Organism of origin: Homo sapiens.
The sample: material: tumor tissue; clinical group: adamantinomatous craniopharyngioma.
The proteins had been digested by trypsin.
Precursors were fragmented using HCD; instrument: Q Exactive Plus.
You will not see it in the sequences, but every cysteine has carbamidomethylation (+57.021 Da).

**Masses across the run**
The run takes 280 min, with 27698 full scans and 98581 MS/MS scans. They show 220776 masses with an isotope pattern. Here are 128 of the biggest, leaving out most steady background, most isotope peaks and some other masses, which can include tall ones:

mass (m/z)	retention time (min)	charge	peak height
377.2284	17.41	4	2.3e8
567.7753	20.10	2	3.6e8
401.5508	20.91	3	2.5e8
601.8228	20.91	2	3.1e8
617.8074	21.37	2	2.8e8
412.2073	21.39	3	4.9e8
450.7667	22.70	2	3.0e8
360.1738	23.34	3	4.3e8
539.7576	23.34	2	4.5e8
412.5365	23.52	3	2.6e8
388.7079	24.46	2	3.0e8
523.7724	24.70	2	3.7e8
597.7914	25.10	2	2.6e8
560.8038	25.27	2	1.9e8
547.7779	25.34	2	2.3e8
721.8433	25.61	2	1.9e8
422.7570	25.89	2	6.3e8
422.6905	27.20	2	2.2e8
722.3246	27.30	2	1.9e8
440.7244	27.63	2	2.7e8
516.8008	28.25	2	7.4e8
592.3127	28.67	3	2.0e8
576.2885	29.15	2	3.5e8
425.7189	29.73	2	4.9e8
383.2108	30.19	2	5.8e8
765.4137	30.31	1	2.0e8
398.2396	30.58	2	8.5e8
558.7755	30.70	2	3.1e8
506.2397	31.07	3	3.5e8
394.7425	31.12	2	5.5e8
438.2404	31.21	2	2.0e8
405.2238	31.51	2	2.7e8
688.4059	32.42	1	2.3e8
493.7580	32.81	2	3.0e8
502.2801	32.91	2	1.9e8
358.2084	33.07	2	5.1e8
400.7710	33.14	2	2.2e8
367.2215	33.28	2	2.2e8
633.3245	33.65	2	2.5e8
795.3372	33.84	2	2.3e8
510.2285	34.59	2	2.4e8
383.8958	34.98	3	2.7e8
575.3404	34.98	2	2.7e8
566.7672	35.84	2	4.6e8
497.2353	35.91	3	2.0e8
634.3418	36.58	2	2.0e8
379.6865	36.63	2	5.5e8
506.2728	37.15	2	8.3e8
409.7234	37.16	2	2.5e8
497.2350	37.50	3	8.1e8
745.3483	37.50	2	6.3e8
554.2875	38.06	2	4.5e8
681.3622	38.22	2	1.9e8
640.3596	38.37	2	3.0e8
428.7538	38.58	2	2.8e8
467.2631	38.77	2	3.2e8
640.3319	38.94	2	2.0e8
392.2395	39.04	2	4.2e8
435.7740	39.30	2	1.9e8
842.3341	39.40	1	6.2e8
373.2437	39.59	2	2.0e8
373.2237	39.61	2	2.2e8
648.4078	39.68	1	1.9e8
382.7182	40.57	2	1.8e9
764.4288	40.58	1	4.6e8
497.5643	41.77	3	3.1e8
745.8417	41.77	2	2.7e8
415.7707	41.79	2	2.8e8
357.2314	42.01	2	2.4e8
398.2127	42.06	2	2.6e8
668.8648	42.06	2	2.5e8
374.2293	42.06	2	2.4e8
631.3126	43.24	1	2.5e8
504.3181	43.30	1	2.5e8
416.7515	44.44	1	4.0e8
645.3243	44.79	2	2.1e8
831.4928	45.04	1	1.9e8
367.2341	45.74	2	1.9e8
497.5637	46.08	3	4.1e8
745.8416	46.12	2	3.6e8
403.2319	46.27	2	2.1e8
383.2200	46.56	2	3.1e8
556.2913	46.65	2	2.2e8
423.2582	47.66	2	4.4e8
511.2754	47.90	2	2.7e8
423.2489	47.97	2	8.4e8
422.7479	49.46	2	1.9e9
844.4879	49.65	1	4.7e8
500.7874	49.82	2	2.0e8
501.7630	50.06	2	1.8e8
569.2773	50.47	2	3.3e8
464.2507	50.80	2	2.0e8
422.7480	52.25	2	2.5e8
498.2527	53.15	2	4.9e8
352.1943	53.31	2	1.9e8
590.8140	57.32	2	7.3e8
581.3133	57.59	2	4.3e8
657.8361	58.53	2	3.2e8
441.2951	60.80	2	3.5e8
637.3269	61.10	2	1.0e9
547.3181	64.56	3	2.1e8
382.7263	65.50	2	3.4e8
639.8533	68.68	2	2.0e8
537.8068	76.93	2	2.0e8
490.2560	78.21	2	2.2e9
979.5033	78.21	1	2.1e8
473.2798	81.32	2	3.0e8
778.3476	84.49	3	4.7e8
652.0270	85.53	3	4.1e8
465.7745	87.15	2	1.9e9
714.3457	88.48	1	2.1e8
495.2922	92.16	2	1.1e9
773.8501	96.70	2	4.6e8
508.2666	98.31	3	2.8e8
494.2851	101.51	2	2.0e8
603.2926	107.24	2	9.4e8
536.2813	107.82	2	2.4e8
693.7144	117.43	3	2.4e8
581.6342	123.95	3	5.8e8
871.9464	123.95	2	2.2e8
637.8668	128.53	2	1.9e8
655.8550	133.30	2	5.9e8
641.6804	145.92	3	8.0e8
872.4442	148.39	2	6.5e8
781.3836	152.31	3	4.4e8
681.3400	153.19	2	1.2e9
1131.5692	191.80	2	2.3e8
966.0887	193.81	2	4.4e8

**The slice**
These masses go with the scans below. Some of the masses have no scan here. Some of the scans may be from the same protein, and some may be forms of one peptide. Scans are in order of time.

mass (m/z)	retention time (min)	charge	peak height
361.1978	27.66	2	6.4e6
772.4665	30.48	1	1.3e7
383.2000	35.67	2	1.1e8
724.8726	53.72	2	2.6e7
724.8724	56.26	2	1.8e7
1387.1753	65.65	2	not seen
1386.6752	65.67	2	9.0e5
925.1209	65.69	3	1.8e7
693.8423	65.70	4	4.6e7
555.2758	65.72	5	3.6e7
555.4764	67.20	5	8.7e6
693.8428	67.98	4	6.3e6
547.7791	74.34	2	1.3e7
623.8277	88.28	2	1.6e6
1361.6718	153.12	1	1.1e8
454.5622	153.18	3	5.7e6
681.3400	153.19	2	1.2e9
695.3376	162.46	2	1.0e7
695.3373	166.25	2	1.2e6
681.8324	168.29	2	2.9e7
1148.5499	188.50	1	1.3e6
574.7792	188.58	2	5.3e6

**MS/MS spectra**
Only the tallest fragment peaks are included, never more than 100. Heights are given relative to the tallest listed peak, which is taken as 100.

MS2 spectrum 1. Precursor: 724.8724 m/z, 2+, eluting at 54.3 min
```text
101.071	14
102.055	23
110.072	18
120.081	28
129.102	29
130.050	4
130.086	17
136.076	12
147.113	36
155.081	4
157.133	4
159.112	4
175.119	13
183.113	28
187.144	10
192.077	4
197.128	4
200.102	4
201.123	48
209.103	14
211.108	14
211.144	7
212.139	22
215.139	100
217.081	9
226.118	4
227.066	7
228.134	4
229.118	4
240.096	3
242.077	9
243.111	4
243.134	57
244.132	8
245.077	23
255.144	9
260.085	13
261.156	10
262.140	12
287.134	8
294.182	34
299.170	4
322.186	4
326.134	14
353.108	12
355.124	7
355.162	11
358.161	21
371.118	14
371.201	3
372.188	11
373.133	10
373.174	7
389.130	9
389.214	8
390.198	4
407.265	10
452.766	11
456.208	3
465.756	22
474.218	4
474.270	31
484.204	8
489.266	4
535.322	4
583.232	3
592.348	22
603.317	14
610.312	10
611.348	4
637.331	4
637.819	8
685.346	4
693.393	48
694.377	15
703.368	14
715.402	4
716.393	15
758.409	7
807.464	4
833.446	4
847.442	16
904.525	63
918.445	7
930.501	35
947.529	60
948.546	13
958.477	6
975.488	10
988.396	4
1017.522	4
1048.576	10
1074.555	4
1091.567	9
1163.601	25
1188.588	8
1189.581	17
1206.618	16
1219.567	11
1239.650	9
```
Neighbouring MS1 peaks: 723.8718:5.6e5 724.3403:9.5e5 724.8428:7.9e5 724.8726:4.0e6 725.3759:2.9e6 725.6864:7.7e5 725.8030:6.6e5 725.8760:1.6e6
Explained peaks: 101.071: imm. Q; 102.055: imm. E; 120.081: imm. F; 129.102: y1-H2O; 130.086: y1-NH3; 147.113: y1; 215.139: a2; 217.081: int ED-CO; 227.066: int ED-H2O; 242.077: int DGS-H2O; 243.134: b2; 245.077: int ED; 255.144: int PR[Deamidated]; 260.085: int DGS; 287.134: int TGQ; 294.182: y2; 299.170: int GQI; 358.161: b3; 389.130: int EDGS; 407.265: y3; 465.756: y8-NH3(2+); 474.270: y8(2+); 484.204: b5-H2O; 535.322: y4; 592.348: y5; 693.393: y6; 833.446: y7-NH3; 930.501: y8-NH3; 947.529: y8; 1074.555: y10-NH3; 1188.588: y11-H2O; 1189.581: y11-NH3; 1206.618: y11
Potential peptides:
1) LEDGSPR[Deamidated]TGQIFK, probability 0.90
Protein: Somatotropin (GH1, P01241)

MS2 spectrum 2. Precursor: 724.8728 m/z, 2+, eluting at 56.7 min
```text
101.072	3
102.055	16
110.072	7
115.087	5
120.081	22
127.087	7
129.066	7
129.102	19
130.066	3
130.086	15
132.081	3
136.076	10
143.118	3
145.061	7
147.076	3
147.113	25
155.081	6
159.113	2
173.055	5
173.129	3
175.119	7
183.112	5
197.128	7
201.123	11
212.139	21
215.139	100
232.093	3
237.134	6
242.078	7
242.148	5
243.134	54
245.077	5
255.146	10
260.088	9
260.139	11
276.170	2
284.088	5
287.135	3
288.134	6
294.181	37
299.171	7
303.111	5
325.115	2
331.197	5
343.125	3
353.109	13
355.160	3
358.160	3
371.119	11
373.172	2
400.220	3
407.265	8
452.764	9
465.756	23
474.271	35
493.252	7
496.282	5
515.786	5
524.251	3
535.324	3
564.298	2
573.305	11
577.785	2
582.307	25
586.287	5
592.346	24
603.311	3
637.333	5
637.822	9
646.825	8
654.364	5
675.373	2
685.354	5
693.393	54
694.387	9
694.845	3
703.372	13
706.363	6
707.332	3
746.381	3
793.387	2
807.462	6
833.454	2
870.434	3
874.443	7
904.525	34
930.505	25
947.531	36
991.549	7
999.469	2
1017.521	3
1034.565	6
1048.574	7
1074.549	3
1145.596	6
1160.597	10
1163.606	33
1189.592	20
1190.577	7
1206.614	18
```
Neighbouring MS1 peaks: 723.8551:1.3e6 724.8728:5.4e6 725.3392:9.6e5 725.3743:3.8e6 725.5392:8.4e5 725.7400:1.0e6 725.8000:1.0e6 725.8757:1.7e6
The same precursor as scan 1, but 2 min later. The peaks in common include that scan's y2, y3, y4, y5, y6, y8, y8(2+) and y11.
Explained peaks: 101.072: imm. Q; 102.055: imm. E; 120.081: imm. F; 129.102: y1-H2O; 130.086: y1-NH3; 145.061: int GS; 147.113: y1; 173.055: int DG; 215.139: a2; 242.078: int DGS-H2O; 242.148: int QI; 243.134: b2; 245.077: int ED; 255.146: int PR[Deamidated]; 260.088: int DGS; 276.170: y2-H2O; 287.135: int TGQ; 294.181: y2; 299.171: int GQI; 358.160: b3; 400.220: int TGQI; 407.265: y3; 465.756: y8-NH3(2+); 474.271: y8(2+); 535.324: y4; 592.346: y5; 693.393: y6; 833.454: y7-NH3; 930.505: y8-NH3; 947.531: y8; 1034.565: y9; 1074.549: y10-NH3; 1189.592: y11-NH3; 1206.614: y11
Potential peptides:
1) LEDGSPR[Deamidated]TGQIFK, probability 0.90
Protein: Somatotropin (GH1, P01241)

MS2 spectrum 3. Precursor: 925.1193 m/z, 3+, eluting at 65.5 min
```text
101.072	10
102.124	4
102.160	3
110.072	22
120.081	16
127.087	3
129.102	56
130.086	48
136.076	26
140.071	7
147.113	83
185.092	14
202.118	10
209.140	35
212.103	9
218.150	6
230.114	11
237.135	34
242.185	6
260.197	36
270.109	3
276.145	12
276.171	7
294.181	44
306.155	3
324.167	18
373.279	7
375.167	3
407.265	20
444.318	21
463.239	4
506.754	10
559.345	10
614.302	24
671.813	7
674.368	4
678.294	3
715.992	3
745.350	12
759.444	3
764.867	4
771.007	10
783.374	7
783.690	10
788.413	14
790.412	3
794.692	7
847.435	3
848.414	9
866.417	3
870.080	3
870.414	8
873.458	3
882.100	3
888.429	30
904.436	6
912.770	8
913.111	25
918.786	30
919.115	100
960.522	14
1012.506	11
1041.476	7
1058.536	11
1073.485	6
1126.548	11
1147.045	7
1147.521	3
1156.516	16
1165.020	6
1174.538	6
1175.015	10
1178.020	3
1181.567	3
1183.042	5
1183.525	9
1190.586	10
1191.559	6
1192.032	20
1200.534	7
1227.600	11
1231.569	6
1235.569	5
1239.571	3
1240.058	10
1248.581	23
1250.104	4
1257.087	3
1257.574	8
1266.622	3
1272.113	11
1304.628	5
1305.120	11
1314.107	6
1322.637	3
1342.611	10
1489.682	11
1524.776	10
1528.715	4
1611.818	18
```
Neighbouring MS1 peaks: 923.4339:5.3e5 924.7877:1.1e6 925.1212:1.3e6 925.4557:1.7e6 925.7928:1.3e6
Explained peaks: 101.072: imm. Q; 110.072: imm. H; 120.081: imm. F; 129.102: y1-H2O; 130.086: y1-NH3; 136.076: imm. Y; 147.113: y1; 202.118: int QT-CO; 212.103: int QT-H2O; 230.114: int QT; 242.185: y2-H2O; 260.197: y2; 270.109: b3-H2O; 276.171: int FK; 373.279: y3; 444.318: y4; 463.239: y8(2+); 506.754: y9(2+); 559.345: y5; 614.302: y11(2+); 671.813: y12(2+); 674.368: y6; 745.350: y13(2+); 764.867: b13-NH3(2+); 788.413: y7; 918.786: precursor-H2O(3+); 919.115: precursor-NH3(3+); 1012.506: y9; 1041.476: b18-NH3(2+); 1126.548: y10; 1156.516: b20-NH3(2+); 1165.020: b20(2+); 1192.032: b21-NH3(2+); 1200.534: b21(2+); 1227.600: y11; 1248.581: b22-NH3(2+); 1257.087: b22(2+); 1266.622: b11-NH3; 1304.628: b23-H2O(2+); 1305.120: b23-NH3(2+); 1342.611: y12; 1489.682: y13; 1528.715: b13-NH3
Potential peptides:
1) TGQ[Deamidated]IFKQTYSKFDTNSHNDDALLK selected as M+1, probability 0.50
2) TGQIFKQ[Deamidated]TYSKFDTNSHNDDALLK selected as M+1, probability 0.35
Protein: Somatotropin (GH1, P01241)

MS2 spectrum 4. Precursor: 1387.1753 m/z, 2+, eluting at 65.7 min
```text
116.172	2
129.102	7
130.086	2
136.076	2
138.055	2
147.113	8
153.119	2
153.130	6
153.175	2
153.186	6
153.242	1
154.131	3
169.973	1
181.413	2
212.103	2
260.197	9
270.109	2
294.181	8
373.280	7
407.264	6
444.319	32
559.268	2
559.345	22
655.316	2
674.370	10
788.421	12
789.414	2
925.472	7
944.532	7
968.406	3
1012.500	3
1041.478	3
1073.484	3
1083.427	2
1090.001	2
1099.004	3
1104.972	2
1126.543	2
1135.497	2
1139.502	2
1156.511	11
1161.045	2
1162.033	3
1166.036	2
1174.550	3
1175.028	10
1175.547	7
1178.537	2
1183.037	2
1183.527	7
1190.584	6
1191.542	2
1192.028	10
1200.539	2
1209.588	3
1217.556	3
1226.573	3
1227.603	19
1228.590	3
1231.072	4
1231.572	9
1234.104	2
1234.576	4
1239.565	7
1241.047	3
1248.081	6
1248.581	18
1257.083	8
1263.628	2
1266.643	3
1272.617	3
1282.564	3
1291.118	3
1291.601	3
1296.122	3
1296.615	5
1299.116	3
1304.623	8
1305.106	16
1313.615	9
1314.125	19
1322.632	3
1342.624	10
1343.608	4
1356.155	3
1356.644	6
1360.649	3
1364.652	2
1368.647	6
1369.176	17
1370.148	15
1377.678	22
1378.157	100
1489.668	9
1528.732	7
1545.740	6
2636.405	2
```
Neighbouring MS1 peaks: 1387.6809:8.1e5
Explained peaks: 129.102: y1-H2O; 130.086: y1-NH3; 136.076: imm. Y; 147.113: y1; 260.197: y2; 270.109: b3-H2O; 373.280: y3; 444.319: y4; 559.345: y5; 674.370: y6; 788.421: y7; 925.472: y8; 1012.500: y9; 1041.478: b18-NH3(2+); 1099.004: b19-NH3(2+); 1126.543: y10; 1156.511: b20-NH3(2+); 1191.542: b21-H2O(2+); 1192.028: b21-NH3(2+); 1200.539: b21(2+); 1209.588: y11-H2O; 1227.603: y11; 1234.104: y21-H2O(2+); 1248.081: b22-H2O(2+); 1248.581: b22-NH3(2+); 1257.083: b22(2+); 1266.643: b11-NH3; 1299.116: y22-NH3(2+); 1304.623: b23-H2O(2+); 1305.106: b23-NH3(2+); 1313.615: b23(2+); 1314.125: b23(2+) 13C; 1342.624: y12; 1377.678: precursor-H2O(2+); 1378.157: precursor-NH3(2+); 1489.668: y13; 1528.732: b13-NH3; 1545.740: b13
Potential peptides:
1) TGQ[Deamidated]IFKQTYSKFDTNSHNDDALLK selected as M+1, probability 0.55
2) TGQIFKQ[Deamidated]TYSKFDTNSHNDDALLK selected as M+1, probability 0.35
Protein: Somatotropin (GH1, P01241)

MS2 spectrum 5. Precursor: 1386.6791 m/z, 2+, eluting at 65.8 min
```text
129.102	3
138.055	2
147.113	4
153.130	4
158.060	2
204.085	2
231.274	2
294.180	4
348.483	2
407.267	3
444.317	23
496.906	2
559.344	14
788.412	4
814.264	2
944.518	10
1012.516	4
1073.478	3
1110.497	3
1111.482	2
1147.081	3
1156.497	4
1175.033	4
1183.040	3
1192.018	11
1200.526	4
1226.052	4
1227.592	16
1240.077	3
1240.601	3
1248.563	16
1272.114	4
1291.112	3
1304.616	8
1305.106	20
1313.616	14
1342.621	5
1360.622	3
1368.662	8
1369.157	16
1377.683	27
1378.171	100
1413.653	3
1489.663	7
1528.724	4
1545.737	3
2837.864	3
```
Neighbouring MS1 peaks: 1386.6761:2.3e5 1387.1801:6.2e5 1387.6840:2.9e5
Explained peaks: 129.102: y1-H2O; 147.113: y1; 444.317: y4; 559.344: y5; 788.412: y7; 1012.516: y9; 1156.497: b20-NH3(2+); 1192.018: b21-NH3(2+); 1200.526: b21(2+); 1227.592: y11; 1248.563: b22-NH3(2+); 1304.616: b23-H2O(2+); 1305.106: b23-NH3(2+); 1313.616: b23(2+); 1342.621: y12; 1377.683: precursor-H2O(2+); 1378.171: precursor-NH3(2+); 1489.663: y13; 1528.724: b13-NH3; 1545.737: b13
Potential peptides:
1) TGQIFKQ[Deamidated]TYSKFDTNSHNDDALLK, probability 0.40
2) TGQ[Deamidated]IFKQTYSKFDTNSHNDDALLK, probability 0.40
The fragments leave the site open.
Protein: Somatotropin (GH1, P01241), if the peptide is right

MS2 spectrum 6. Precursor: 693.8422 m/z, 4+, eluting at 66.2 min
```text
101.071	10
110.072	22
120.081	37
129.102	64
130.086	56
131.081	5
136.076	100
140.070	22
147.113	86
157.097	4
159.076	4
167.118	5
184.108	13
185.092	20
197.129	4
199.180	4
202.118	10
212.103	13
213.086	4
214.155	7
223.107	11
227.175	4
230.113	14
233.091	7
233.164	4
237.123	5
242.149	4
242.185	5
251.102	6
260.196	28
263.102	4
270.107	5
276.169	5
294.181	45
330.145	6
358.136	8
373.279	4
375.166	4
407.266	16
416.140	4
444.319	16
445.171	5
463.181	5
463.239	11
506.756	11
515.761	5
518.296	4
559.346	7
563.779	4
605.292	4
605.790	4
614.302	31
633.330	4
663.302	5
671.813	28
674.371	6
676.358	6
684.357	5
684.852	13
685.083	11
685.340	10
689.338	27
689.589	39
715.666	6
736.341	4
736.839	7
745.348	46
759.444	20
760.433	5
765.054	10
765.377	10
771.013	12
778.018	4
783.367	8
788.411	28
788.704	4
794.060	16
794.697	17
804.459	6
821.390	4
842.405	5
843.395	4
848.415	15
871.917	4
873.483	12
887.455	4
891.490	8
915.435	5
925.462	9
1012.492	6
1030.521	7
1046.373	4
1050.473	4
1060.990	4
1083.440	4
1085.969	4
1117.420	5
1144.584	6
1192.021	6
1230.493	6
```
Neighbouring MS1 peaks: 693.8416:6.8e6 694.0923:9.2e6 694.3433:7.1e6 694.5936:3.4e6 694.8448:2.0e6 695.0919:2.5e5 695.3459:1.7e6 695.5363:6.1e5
Explained peaks: 101.071: imm. Q; 110.072: imm. H; 120.081: imm. F; 129.102: y1-H2O; 130.086: y1-NH3; 131.081: a2; 136.076: imm. Y; 147.113: y1; 159.076: b2; 199.180: int LL-CO; 202.118: int QT-CO; 212.103: int QT-H2O; 223.107: int YS-CO; 227.175: int LL; 230.113: int QT; 233.091: int YS-H2O; 242.185: y2-H2O; 251.102: int YS; 260.196: y2; 263.102: int FD; 270.107: b3-H2O; 276.169: int FK; 373.279: y3; 416.140: int NDDA; 444.319: y4; 463.239: y8(2+); 506.756: y9(2+); 518.296: int Q[Deamidated]IFK; 559.346: y5; 563.779: y10(2+); 605.292: y11-H2O(2+); 605.790: y11-NH3(2+); 614.302: y11(2+); 633.330: b11-H2O(2+); 663.302: y12-NH3(2+); 671.813: y12(2+); 674.371: y6; 676.358: b6; 689.338: precursor-H2O(4+); 689.589: precursor-NH3(4+); 736.341: y13-H2O(2+); 736.839: y13-NH3(2+); 745.348: y13(2+); 788.411: y7; 871.917: b15-H2O(2+); 887.455: b8-H2O; 915.435: b16-H2O(2+); 925.462: y8; 1012.492: y9; 1192.021: b21-NH3(2+)
Potential peptides:
1) TGQ[Deamidated]IFKQTYSKFDTNSHNDDALLK, probability 0.60
2) TGQIFKQ[Deamidated]TYSKFDTNSHNDDALLK, probability 0.25
Protein: Somatotropin (GH1, P01241)

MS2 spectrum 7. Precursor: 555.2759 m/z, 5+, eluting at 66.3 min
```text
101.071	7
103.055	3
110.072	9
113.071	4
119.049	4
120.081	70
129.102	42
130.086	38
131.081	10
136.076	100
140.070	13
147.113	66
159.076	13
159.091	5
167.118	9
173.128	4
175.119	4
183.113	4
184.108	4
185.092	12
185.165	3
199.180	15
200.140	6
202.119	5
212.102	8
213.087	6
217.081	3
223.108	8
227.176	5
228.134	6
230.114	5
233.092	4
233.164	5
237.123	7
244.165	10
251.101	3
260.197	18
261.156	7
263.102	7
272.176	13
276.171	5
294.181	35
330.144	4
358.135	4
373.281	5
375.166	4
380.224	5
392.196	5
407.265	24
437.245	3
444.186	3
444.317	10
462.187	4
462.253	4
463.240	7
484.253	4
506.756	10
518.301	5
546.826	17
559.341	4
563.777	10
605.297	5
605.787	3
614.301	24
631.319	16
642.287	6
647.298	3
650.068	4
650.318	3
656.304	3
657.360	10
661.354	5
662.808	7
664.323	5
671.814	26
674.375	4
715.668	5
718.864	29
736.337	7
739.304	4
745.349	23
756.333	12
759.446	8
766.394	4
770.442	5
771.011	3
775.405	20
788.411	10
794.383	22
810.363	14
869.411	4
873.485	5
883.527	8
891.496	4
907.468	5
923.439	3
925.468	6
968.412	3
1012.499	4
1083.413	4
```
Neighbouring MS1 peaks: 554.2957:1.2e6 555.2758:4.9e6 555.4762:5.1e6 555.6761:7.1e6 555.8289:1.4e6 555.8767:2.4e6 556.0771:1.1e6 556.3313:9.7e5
Explained peaks: 101.071: imm. Q; 110.072: imm. H; 120.081: imm. F; 129.102: y1-H2O; 130.086: y1-NH3; 131.081: a2; 136.076: imm. Y; 147.113: y1; 159.076: b2; 199.180: int LL-CO; 202.119: int QT-CO; 212.102: int QT-H2O; 217.081: int DT; 223.108: int YS-CO; 227.176: int LL; 230.114: int QT; 233.092: int YS-H2O; 251.101: int YS; 260.197: y2; 263.102: int FD; 276.171: int FK; 373.281: y3; 444.317: y4; 463.240: y8(2+); 506.756: y9(2+); 559.341: y5; 563.777: y10(2+); 605.297: y11-H2O(2+); 605.787: y11-NH3(2+); 614.301: y11(2+); 662.808: y12-H2O(2+); 671.814: y12(2+); 674.375: y6; 736.337: y13-H2O(2+); 745.349: y13(2+); 788.411: y7; 907.468: y8-H2O; 925.468: y8; 1012.499: y9
Potential peptides:
1) TGQIFKQTYSKFDTNSHNDDALLK selected as M+1, probability 0.35
2) TGQIFKQ[Deamidated]TYSKFDTNSHNDDALLK, probability 0.35
3) TGQ[Deamidated]IFKQTYSKFDTNSHNDDALLK, probability 0.25
Deamidation and a 13C precursor both add about 1 Da.
Protein: Somatotropin (GH1, P01241)

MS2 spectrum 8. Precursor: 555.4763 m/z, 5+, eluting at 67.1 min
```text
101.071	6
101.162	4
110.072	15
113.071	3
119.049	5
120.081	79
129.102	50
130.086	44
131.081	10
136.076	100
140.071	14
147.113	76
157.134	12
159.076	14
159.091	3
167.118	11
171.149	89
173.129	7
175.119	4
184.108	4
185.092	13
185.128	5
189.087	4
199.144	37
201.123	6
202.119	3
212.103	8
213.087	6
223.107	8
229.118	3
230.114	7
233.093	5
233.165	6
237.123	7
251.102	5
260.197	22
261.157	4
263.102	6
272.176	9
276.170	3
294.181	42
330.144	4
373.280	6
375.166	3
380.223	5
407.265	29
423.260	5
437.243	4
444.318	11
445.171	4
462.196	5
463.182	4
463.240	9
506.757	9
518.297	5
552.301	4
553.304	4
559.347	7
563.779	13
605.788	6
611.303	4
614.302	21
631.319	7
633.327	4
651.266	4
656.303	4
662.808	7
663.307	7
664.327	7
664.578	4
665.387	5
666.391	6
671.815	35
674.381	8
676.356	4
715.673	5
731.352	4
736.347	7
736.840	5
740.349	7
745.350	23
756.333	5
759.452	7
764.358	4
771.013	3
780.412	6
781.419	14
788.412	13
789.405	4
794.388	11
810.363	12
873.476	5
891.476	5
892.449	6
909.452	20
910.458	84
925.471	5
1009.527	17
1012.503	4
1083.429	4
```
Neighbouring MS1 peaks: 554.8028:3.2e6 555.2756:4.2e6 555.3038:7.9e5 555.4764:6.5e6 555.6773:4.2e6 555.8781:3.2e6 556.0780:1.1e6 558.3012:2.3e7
Explained peaks: 101.071: imm. Q; 110.072: imm. H; 120.081: imm. F; 129.102: y1-H2O; 130.086: y1-NH3; 131.081: a2; 136.076: imm. Y; 147.113: y1; 157.134: int AL-CO; 159.076: b2; 185.128: int AL; 202.119: int QT-CO; 212.103: int QT-H2O; 223.107: int YS-CO; 230.114: int QT; 233.093: int YS-H2O; 233.165: int IF-CO; 251.102: int YS; 260.197: y2; 261.157: int IF; 263.102: int FD; 276.170: int FK; 373.280: y3; 444.318: y4; 463.240: y8(2+); 506.757: y9(2+); 518.297: int Q[Deamidated]IFK; 559.347: y5; 563.779: y10(2+); 605.788: y11-NH3(2+); 614.302: y11(2+); 633.327: b11-H2O(2+); 662.808: y12-H2O(2+); 663.307: y12-NH3(2+); 671.815: y12(2+); 736.347: y13-H2O(2+); 736.840: y13-NH3(2+); 745.350: y13(2+); 788.412: y7; 925.471: y8; 1012.503: y9
Potential peptides:
1) TGQ[Deamidated]IFKQTYSKFDTNSHNDDALLK selected as M+1, probability 0.35
2) TGQIFKQ[Deamidated]TYSKFDTNSHNDDALLK selected as M+1, probability 0.35
3) TGQIFKQTYSKFDTNSHNDDALLK selected as M+2, probability 0.20
Deamidation and a 13C precursor both add about 1 Da.
Protein: Somatotropin (GH1, P01241)

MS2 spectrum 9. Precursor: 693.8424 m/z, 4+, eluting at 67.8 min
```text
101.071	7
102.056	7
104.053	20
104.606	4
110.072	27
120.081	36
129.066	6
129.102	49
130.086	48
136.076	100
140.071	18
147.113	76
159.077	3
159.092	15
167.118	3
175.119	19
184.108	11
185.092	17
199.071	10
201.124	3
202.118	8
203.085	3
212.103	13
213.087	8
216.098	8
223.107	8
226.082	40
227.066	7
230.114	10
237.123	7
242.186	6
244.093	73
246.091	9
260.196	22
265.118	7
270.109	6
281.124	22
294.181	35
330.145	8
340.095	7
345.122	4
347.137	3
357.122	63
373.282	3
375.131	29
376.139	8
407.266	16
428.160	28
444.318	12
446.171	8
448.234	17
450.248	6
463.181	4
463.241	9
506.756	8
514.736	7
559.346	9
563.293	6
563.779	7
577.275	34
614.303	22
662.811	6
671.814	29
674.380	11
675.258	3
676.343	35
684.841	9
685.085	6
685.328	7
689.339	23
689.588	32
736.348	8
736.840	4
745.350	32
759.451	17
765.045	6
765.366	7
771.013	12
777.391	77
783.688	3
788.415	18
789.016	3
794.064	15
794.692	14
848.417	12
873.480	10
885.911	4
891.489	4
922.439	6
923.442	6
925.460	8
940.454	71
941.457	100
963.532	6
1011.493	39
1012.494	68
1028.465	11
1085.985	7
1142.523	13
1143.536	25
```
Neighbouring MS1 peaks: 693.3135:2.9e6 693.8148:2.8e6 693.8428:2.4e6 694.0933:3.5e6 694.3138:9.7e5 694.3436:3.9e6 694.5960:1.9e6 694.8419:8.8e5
Explained peaks: 101.071: imm. Q; 110.072: imm. H; 120.081: imm. F; 129.102: y1-H2O; 130.086: y1-NH3; 136.076: imm. Y; 147.113: y1; 159.077: b2; 242.186: y2-H2O; 260.196: y2; 270.109: b3-H2O; 373.282: y3; 444.318: y4; 463.241: y8(2+); 506.756: y9(2+); 559.346: y5; 563.779: y10(2+); 614.303: y11(2+); 662.811: y12-H2O(2+); 671.814: y12(2+); 689.339: precursor-H2O(4+); 689.588: precursor-NH3(4+); 736.348: y13-H2O(2+); 736.840: y13-NH3(2+); 745.350: y13(2+); 788.415: y7
Potential peptides:
1) TGQ[Deamidated]IFKQTYSKFDTNSHNDDALLK, probability 0.45
2) TGQIFKQ[Deamidated]TYSKFDTNSHNDDALLK, probability 0.25
3) TGQIFKQTYSKFDTNSHNDDALLK selected as M+1, probability 0.20
Deamidation and a 13C precursor both add about 1 Da.
Protein: Somatotropin (GH1, P01241)

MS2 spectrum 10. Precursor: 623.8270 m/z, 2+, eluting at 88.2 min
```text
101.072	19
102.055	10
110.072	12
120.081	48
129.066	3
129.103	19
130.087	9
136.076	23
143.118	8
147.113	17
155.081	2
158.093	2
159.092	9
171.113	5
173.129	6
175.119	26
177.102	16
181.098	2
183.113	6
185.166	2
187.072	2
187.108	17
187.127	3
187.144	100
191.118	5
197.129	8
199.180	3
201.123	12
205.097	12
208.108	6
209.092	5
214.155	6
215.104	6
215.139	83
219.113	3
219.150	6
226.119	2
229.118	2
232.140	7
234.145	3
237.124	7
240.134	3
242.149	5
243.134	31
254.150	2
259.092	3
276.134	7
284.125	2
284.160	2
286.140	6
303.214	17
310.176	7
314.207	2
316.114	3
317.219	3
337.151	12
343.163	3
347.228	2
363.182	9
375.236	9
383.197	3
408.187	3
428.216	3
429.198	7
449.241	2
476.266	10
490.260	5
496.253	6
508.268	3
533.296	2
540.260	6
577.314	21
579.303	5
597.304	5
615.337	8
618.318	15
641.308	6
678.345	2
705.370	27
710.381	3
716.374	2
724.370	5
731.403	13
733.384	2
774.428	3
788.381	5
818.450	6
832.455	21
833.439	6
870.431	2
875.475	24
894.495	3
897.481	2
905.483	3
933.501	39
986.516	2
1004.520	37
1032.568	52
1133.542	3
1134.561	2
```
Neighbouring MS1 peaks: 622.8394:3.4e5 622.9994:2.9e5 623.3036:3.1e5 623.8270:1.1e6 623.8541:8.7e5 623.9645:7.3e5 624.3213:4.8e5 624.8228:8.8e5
Explained peaks: 101.072: imm. Q; 102.055: imm. E; 158.093: y1-NH3; 175.119: y1; 215.139: a2; 232.140: y2; 243.134: b2; 316.114: int EEG; 363.182: y3; 428.216: int EGIQ; 429.198: b4; 476.266: y4; 577.314: y5; 705.370: y6; 818.450: y7; 875.475: y8; 986.516: y9-H2O; 1004.520: y9
Potential peptides:
1) LEEGIQTLMGR, probability 0.99
Protein: Somatotropin (GH1, P01241) (or a close relative)

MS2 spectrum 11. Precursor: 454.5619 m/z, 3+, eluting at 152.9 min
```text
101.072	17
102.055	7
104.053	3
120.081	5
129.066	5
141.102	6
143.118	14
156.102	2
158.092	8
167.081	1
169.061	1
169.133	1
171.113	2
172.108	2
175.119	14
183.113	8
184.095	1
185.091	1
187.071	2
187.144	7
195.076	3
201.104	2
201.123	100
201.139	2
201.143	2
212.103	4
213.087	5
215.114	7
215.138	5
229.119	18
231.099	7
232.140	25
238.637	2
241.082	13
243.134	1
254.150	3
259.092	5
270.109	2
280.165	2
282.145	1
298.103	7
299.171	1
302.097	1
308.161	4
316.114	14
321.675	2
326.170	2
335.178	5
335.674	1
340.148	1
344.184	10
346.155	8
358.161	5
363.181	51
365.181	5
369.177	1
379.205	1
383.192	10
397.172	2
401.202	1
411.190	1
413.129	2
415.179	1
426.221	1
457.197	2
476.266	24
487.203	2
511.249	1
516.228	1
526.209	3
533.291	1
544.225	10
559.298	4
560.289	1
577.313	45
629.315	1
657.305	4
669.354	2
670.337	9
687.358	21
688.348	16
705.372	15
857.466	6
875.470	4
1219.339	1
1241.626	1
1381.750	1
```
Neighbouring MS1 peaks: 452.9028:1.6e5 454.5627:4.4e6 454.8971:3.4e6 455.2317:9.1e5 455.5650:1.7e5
Against scan 10, the neutral mass is about 115.02 Da heavier. Recurring here: scan 10's y1, y2, y3, y4, y5, y6 and y8. Shifted by that mass: scan 10's b2 to 358.161 (b3 here), b4 to 544.225 (b5 here).
Explained peaks: 101.072: imm. Q; 102.055: imm. E; 104.053: imm. M; 143.118: int GI-CO; 158.092: y1-NH3; 169.061: int EG-H2O; 171.113: int GI; 175.119: y1; 187.071: int EG; 187.144: int TL-CO; 201.123: a2; 215.114: y2-NH3; 215.138: int TL; 229.119: b2; 231.099: int EE-CO; 232.140: y2; 238.637: y4(2+); 241.082: int EE-H2O; 243.134: int LE; 259.092: int EE; 298.103: int EEG-H2O; 299.171: int GIQ; 316.114: int EEG; 340.148: b3-H2O; 344.184: y6-H2O(2+); 346.155: y3-NH3; 358.161: b3; 363.181: y3; 476.266: y4; 487.203: b4; 516.228: a5; 526.209: b5-H2O; 544.225: b5; 559.298: y5-H2O; 560.289: y5-NH3; 577.313: y5; 629.315: a6; 657.305: b6; 687.358: y6-H2O; 688.348: y6-NH3; 705.372: y6; 857.466: y8-H2O; 875.470: y8
Potential peptides:
1) DLEEGIQTLMGR, probability 0.99
Protein: Somatotropin (GH1, P01241) (or a close relative)

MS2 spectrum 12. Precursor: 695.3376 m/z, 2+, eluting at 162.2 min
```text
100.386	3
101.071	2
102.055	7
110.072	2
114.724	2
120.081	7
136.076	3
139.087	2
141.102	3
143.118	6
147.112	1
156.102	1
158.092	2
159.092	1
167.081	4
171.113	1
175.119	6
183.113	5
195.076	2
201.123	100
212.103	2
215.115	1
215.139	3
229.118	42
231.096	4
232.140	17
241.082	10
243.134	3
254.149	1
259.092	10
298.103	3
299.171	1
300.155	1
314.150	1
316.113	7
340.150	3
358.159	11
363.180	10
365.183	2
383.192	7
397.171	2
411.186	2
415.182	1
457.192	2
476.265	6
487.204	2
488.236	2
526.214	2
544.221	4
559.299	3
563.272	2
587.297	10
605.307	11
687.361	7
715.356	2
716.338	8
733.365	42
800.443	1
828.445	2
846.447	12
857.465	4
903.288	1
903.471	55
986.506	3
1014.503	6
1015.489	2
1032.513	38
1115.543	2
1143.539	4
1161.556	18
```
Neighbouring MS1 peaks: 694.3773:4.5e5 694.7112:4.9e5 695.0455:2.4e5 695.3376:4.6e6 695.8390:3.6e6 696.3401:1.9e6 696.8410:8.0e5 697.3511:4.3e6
Against scan 11, the neutral mass is about 28.00 Da heavier. Recurring here: that scan's b2, b3, b4, b5, y1, y2, y3 and y4. Shifted by that mass: that scan's y5 to 605.307, y6 to 733.365, y8 to 903.471.
Explained peaks: 101.071: imm. Q; 102.055: imm. E; 143.118: int GI-CO; 158.092: y1-NH3; 171.113: int GI; 175.119: y1; 201.123: a2; 215.115: y2-NH3; 215.139: int LE-CO; 229.118: b2; 231.096: int EE-CO; 232.140: y2; 241.082: int EE-H2O; 243.134: int LE; 259.092: int EE; 298.103: int EEG-H2O; 299.171: int GIQ; 300.155: int EGI; 316.113: int EEG; 340.150: b3-H2O; 358.159: b3; 363.180: y3; 476.265: y4; 487.204: b4; 526.214: b5-H2O; 544.221: b5; 587.297: y5-H2O; 605.307: y5; 715.356: y6-H2O; 716.338: y6-NH3; 733.365: y6; 828.445: y7-H2O; 846.447: y7; 903.471: y8; 1014.503: y9-H2O; 1015.489: y9-NH3; 1032.513: y9; 1143.539: y10-H2O; 1161.556: y10
Potential peptides:
1) DLEEGIQT[Formyl]LMGR, probability 0.90
Protein: Somatotropin (GH1, P01241) (or a close relative)

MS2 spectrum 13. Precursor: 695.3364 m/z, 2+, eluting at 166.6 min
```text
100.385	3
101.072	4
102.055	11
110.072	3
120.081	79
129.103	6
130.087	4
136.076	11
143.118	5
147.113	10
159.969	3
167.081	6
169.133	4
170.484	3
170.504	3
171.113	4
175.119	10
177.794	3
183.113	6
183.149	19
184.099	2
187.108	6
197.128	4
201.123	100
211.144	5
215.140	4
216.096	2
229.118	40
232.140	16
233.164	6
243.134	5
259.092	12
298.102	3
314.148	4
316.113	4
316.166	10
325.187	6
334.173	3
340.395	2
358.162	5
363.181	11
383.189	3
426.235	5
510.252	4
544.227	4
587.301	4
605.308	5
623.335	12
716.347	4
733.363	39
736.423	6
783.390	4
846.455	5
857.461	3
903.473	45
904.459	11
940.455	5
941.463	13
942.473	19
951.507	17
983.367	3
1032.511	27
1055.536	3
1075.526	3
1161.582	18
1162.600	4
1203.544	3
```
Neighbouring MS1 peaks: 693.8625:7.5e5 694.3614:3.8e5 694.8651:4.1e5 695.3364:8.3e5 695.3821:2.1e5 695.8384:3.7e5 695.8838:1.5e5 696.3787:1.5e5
Same precursor as scan 12, but 4 min later. Recurring here: scan 12's y1, y2, y3, y5, y6, y7, y8 and y9.
Explained peaks: 101.072: imm. Q; 102.055: imm. E; 143.118: int GI-CO; 171.113: int GI; 175.119: y1; 201.123: a2; 215.140: int LE-CO; 229.118: b2; 232.140: y2; 243.134: int LE; 259.092: int EE; 298.102: int EEG-H2O; 316.113: int EEG; 358.162: b3; 363.181: y3; 544.227: b5; 587.301: y5-H2O; 605.308: y5; 733.363: y6; 846.455: y7; 903.473: y8; 1032.511: y9
Potential peptides:
1) DLEEGIQT[Formyl]LMGR, probability 0.90
Protein: Somatotropin (GH1, P01241) (or a close relative)

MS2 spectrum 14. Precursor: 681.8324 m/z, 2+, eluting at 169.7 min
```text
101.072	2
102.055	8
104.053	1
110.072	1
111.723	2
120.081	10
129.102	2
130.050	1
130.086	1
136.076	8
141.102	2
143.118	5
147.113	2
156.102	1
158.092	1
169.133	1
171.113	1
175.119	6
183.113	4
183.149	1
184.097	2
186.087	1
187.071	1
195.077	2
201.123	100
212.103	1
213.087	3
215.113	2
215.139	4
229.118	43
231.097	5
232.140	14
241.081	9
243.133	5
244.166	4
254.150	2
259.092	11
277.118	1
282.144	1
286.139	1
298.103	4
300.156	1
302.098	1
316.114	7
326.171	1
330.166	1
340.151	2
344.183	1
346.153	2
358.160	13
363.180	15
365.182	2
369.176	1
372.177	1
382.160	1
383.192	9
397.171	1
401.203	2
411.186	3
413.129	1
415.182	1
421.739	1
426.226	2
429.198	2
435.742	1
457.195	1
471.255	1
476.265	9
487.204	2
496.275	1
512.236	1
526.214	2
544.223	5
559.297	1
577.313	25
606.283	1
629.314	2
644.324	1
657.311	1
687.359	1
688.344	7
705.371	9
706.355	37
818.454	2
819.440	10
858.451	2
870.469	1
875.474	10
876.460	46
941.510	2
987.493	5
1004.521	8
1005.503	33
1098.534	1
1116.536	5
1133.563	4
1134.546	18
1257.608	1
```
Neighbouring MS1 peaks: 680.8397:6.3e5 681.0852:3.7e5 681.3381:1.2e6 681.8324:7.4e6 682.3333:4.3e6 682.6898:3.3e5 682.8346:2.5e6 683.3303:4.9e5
Relative to scan 11, the neutral mass is about 0.99 Da heavier. The peaks in common include scan 11's b4, b5, b6, y1, y2, y3, y4 and y5. Moved by the same mass: scan 11's y6 to 706.355, y8 to 876.460.
Explained peaks: 102.055: imm. E; 104.053: imm. M; 143.118: int GI-CO; 158.092: y1-NH3; 171.113: int GI; 175.119: y1; 187.071: int EG; 201.123: a2; 213.087: int Q[Deamidated]T-H2O; 215.113: y2-NH3; 215.139: int TL; 229.118: b2; 231.097: int Q[Deamidated]T; 232.140: y2; 241.081: int EE-H2O; 243.133: int LE; 259.092: int EE; 282.144: int EGI-H2O; 298.103: int EEG-H2O; 300.156: int EGI; 316.114: int EEG; 326.171: int IQ[Deamidated]T-H2O; 330.166: a3; 340.151: b3-H2O; 344.183: int IQ[Deamidated]T; 346.153: y3-NH3; 358.160: b3; 363.180: y3; 372.177: int LEE; 401.203: int GIQ[Deamidated]T; 429.198: int LEEG; 476.265: y4; 487.204: b4; 526.214: b5-H2O; 544.223: b5; 559.297: y5-H2O; 577.313: y5; 629.314: a6; 657.311: b6; 688.344: y6-H2O; 706.355: y6; 819.440: y7; 858.451: y8-H2O; 876.460: y8; 987.493: y9-H2O; 1005.503: y9; 1116.536: y10-H2O; 1134.546: y10
Potential peptides:
1) DLEEGIQ[Deamidated]TLMGR, probability 0.99
Protein: Somatotropin (GH1, P01241) (or a close relative)

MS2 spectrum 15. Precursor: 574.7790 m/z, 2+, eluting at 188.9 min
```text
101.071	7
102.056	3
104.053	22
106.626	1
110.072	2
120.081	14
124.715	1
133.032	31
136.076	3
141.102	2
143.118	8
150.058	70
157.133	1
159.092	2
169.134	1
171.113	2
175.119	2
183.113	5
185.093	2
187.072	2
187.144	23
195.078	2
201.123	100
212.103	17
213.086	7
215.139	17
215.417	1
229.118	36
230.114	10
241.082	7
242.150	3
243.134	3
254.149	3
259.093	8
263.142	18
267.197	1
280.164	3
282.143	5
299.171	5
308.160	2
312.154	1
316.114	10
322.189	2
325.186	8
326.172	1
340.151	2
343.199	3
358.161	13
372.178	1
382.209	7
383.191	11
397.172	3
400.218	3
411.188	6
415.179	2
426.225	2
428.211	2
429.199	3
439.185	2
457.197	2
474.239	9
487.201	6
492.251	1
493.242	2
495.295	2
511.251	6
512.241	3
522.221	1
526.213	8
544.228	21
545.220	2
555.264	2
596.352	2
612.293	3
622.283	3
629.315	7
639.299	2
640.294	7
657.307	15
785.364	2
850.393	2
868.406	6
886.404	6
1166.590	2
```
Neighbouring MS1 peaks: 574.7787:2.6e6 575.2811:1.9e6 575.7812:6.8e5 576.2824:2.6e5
Compared with scan 11, the neutral mass is about 213.12 Da lighter. The peaks in common include that scan's b2, b3, b4, b5 and b6. Shifted by that mass: scan 11's y3 to 150.058 (y1 here), y4 to 263.142 (y2 here), y6 to 492.251 (y4 here).
Explained peaks: 101.071: imm. Q; 102.056: imm. E; 104.053: imm. M; 143.118: int GI-CO; 150.058: y1; 171.113: int GI; 187.072: int EG; 187.144: int TL-CO; 201.123: a2; 212.103: int QT-H2O; 215.139: int TL; 229.118: b2; 230.114: int QT; 241.082: int EE-H2O; 242.150: int IQ; 243.134: int LE; 259.093: int EE; 263.142: y2; 299.171: int GIQ; 316.114: int EEG; 325.186: int IQT-H2O; 340.151: b3-H2O; 343.199: int IQT; 358.161: b3; 372.178: int LEE; 400.218: int GIQT; 428.211: int EGIQ; 429.199: int LEEG; 474.239: y4-H2O; 487.201: b4; 492.251: y4; 526.213: b5-H2O; 544.228: b5; 629.315: a6; 639.299: b6-H2O; 657.307: b6; 785.364: b7; 868.406: b8-H2O; 886.404: b8
Potential peptides:
1) DLEEGIQTLM, probability 0.99
Protein: Somatotropin (GH1, P01241) (or a close relative)

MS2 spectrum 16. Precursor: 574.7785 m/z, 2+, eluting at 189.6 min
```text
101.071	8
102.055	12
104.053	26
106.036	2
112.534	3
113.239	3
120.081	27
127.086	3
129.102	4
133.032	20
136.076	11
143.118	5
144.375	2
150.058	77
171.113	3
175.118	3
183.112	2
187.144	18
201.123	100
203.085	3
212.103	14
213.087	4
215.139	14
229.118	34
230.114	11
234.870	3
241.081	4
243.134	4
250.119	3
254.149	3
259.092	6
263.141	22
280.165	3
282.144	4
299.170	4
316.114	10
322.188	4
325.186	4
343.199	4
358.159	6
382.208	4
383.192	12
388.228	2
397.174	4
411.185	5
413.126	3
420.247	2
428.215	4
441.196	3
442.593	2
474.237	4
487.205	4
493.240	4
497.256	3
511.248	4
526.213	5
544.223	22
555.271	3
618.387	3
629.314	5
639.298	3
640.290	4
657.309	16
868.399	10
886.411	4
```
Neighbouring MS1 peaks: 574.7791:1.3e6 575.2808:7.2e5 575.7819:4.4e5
The same precursor as scan 15. The peaks in common include that scan's b2, b3, b4, b5, b6, b8, y1 and y2.
Explained peaks: 101.071: imm. Q; 102.055: imm. E; 104.053: imm. M; 143.118: int GI-CO; 150.058: y1; 171.113: int GI; 187.144: int TL-CO; 201.123: a2; 212.103: int QT-H2O; 215.139: int TL; 229.118: b2; 230.114: int QT; 241.081: int EE-H2O; 243.134: int LE; 259.092: int EE; 263.141: y2; 299.170: int GIQ; 316.114: int EEG; 325.186: int IQT-H2O; 343.199: int IQT; 358.159: b3; 428.215: int EGIQ; 474.237: y4-H2O; 487.205: b4; 526.213: b5-H2O; 544.223: b5; 629.314: a6; 639.298: b6-H2O; 657.309: b6; 868.399: b8-H2O; 886.411: b8
Potential peptides:
1) DLEEGIQTLM, probability 0.99
Protein: Somatotropin (GH1, P01241) (or a close relative)

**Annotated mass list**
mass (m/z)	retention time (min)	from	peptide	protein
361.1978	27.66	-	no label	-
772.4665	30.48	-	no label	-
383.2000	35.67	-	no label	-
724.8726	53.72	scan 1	LEDGSPR[Deamidated]TGQIFK	GH1
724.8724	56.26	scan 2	LEDGSPR[Deamidated]TGQIFK	GH1
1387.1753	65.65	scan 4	TGQ[Deamidated]IFKQTYSKFDTNSHNDDALLK selected as M+1 (uncertain)	GH1
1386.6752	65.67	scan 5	TGQIFKQ[Deamidated]TYSKFDTNSHNDDALLK (only a guess)	GH1, if the peptide is right
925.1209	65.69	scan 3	TGQ[Deamidated]IFKQTYSKFDTNSHNDDALLK selected as M+1 (uncertain)	GH1
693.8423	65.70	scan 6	TGQ[Deamidated]IFKQTYSKFDTNSHNDDALLK (uncertain)	GH1
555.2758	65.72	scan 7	TGQIFKQTYSKFDTNSHNDDALLK selected as M+1 (uncertain)	GH1
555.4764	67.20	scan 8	TGQ[Deamidated]IFKQTYSKFDTNSHNDDALLK selected as M+1 (uncertain)	GH1
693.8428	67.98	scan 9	TGQ[Deamidated]IFKQTYSKFDTNSHNDDALLK (uncertain)	GH1
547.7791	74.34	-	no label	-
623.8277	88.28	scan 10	LEEGIQTLMGR	GH1 (or a close relative)
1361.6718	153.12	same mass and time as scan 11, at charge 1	DLEEGIQTLMGR	GH1 (or a close relative)
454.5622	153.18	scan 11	DLEEGIQTLMGR	GH1 (or a close relative)
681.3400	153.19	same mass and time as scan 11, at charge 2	DLEEGIQTLMGR	GH1 (or a close relative)
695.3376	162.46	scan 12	DLEEGIQT[Formyl]LMGR	GH1 (or a close relative)
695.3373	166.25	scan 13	DLEEGIQT[Formyl]LMGR	GH1 (or a close relative)
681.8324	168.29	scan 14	DLEEGIQ[Deamidated]TLMGR	GH1 (or a close relative)
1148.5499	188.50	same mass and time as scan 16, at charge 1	DLEEGIQTLM	GH1 (or a close relative)
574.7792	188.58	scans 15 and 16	DLEEGIQTLM	GH1 (or a close relative)

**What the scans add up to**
- Scans 1, 2, 3, 4, 6, 7, 8, 9, 10, 11, 12, 13, 14, 15 and 16: 5 peptides of Somatotropin (GH1, P01241). These scans cover residues 142-184 of its 217 residues. 3 of the peptides could also come from a close relative. Scan 5 may belong here too.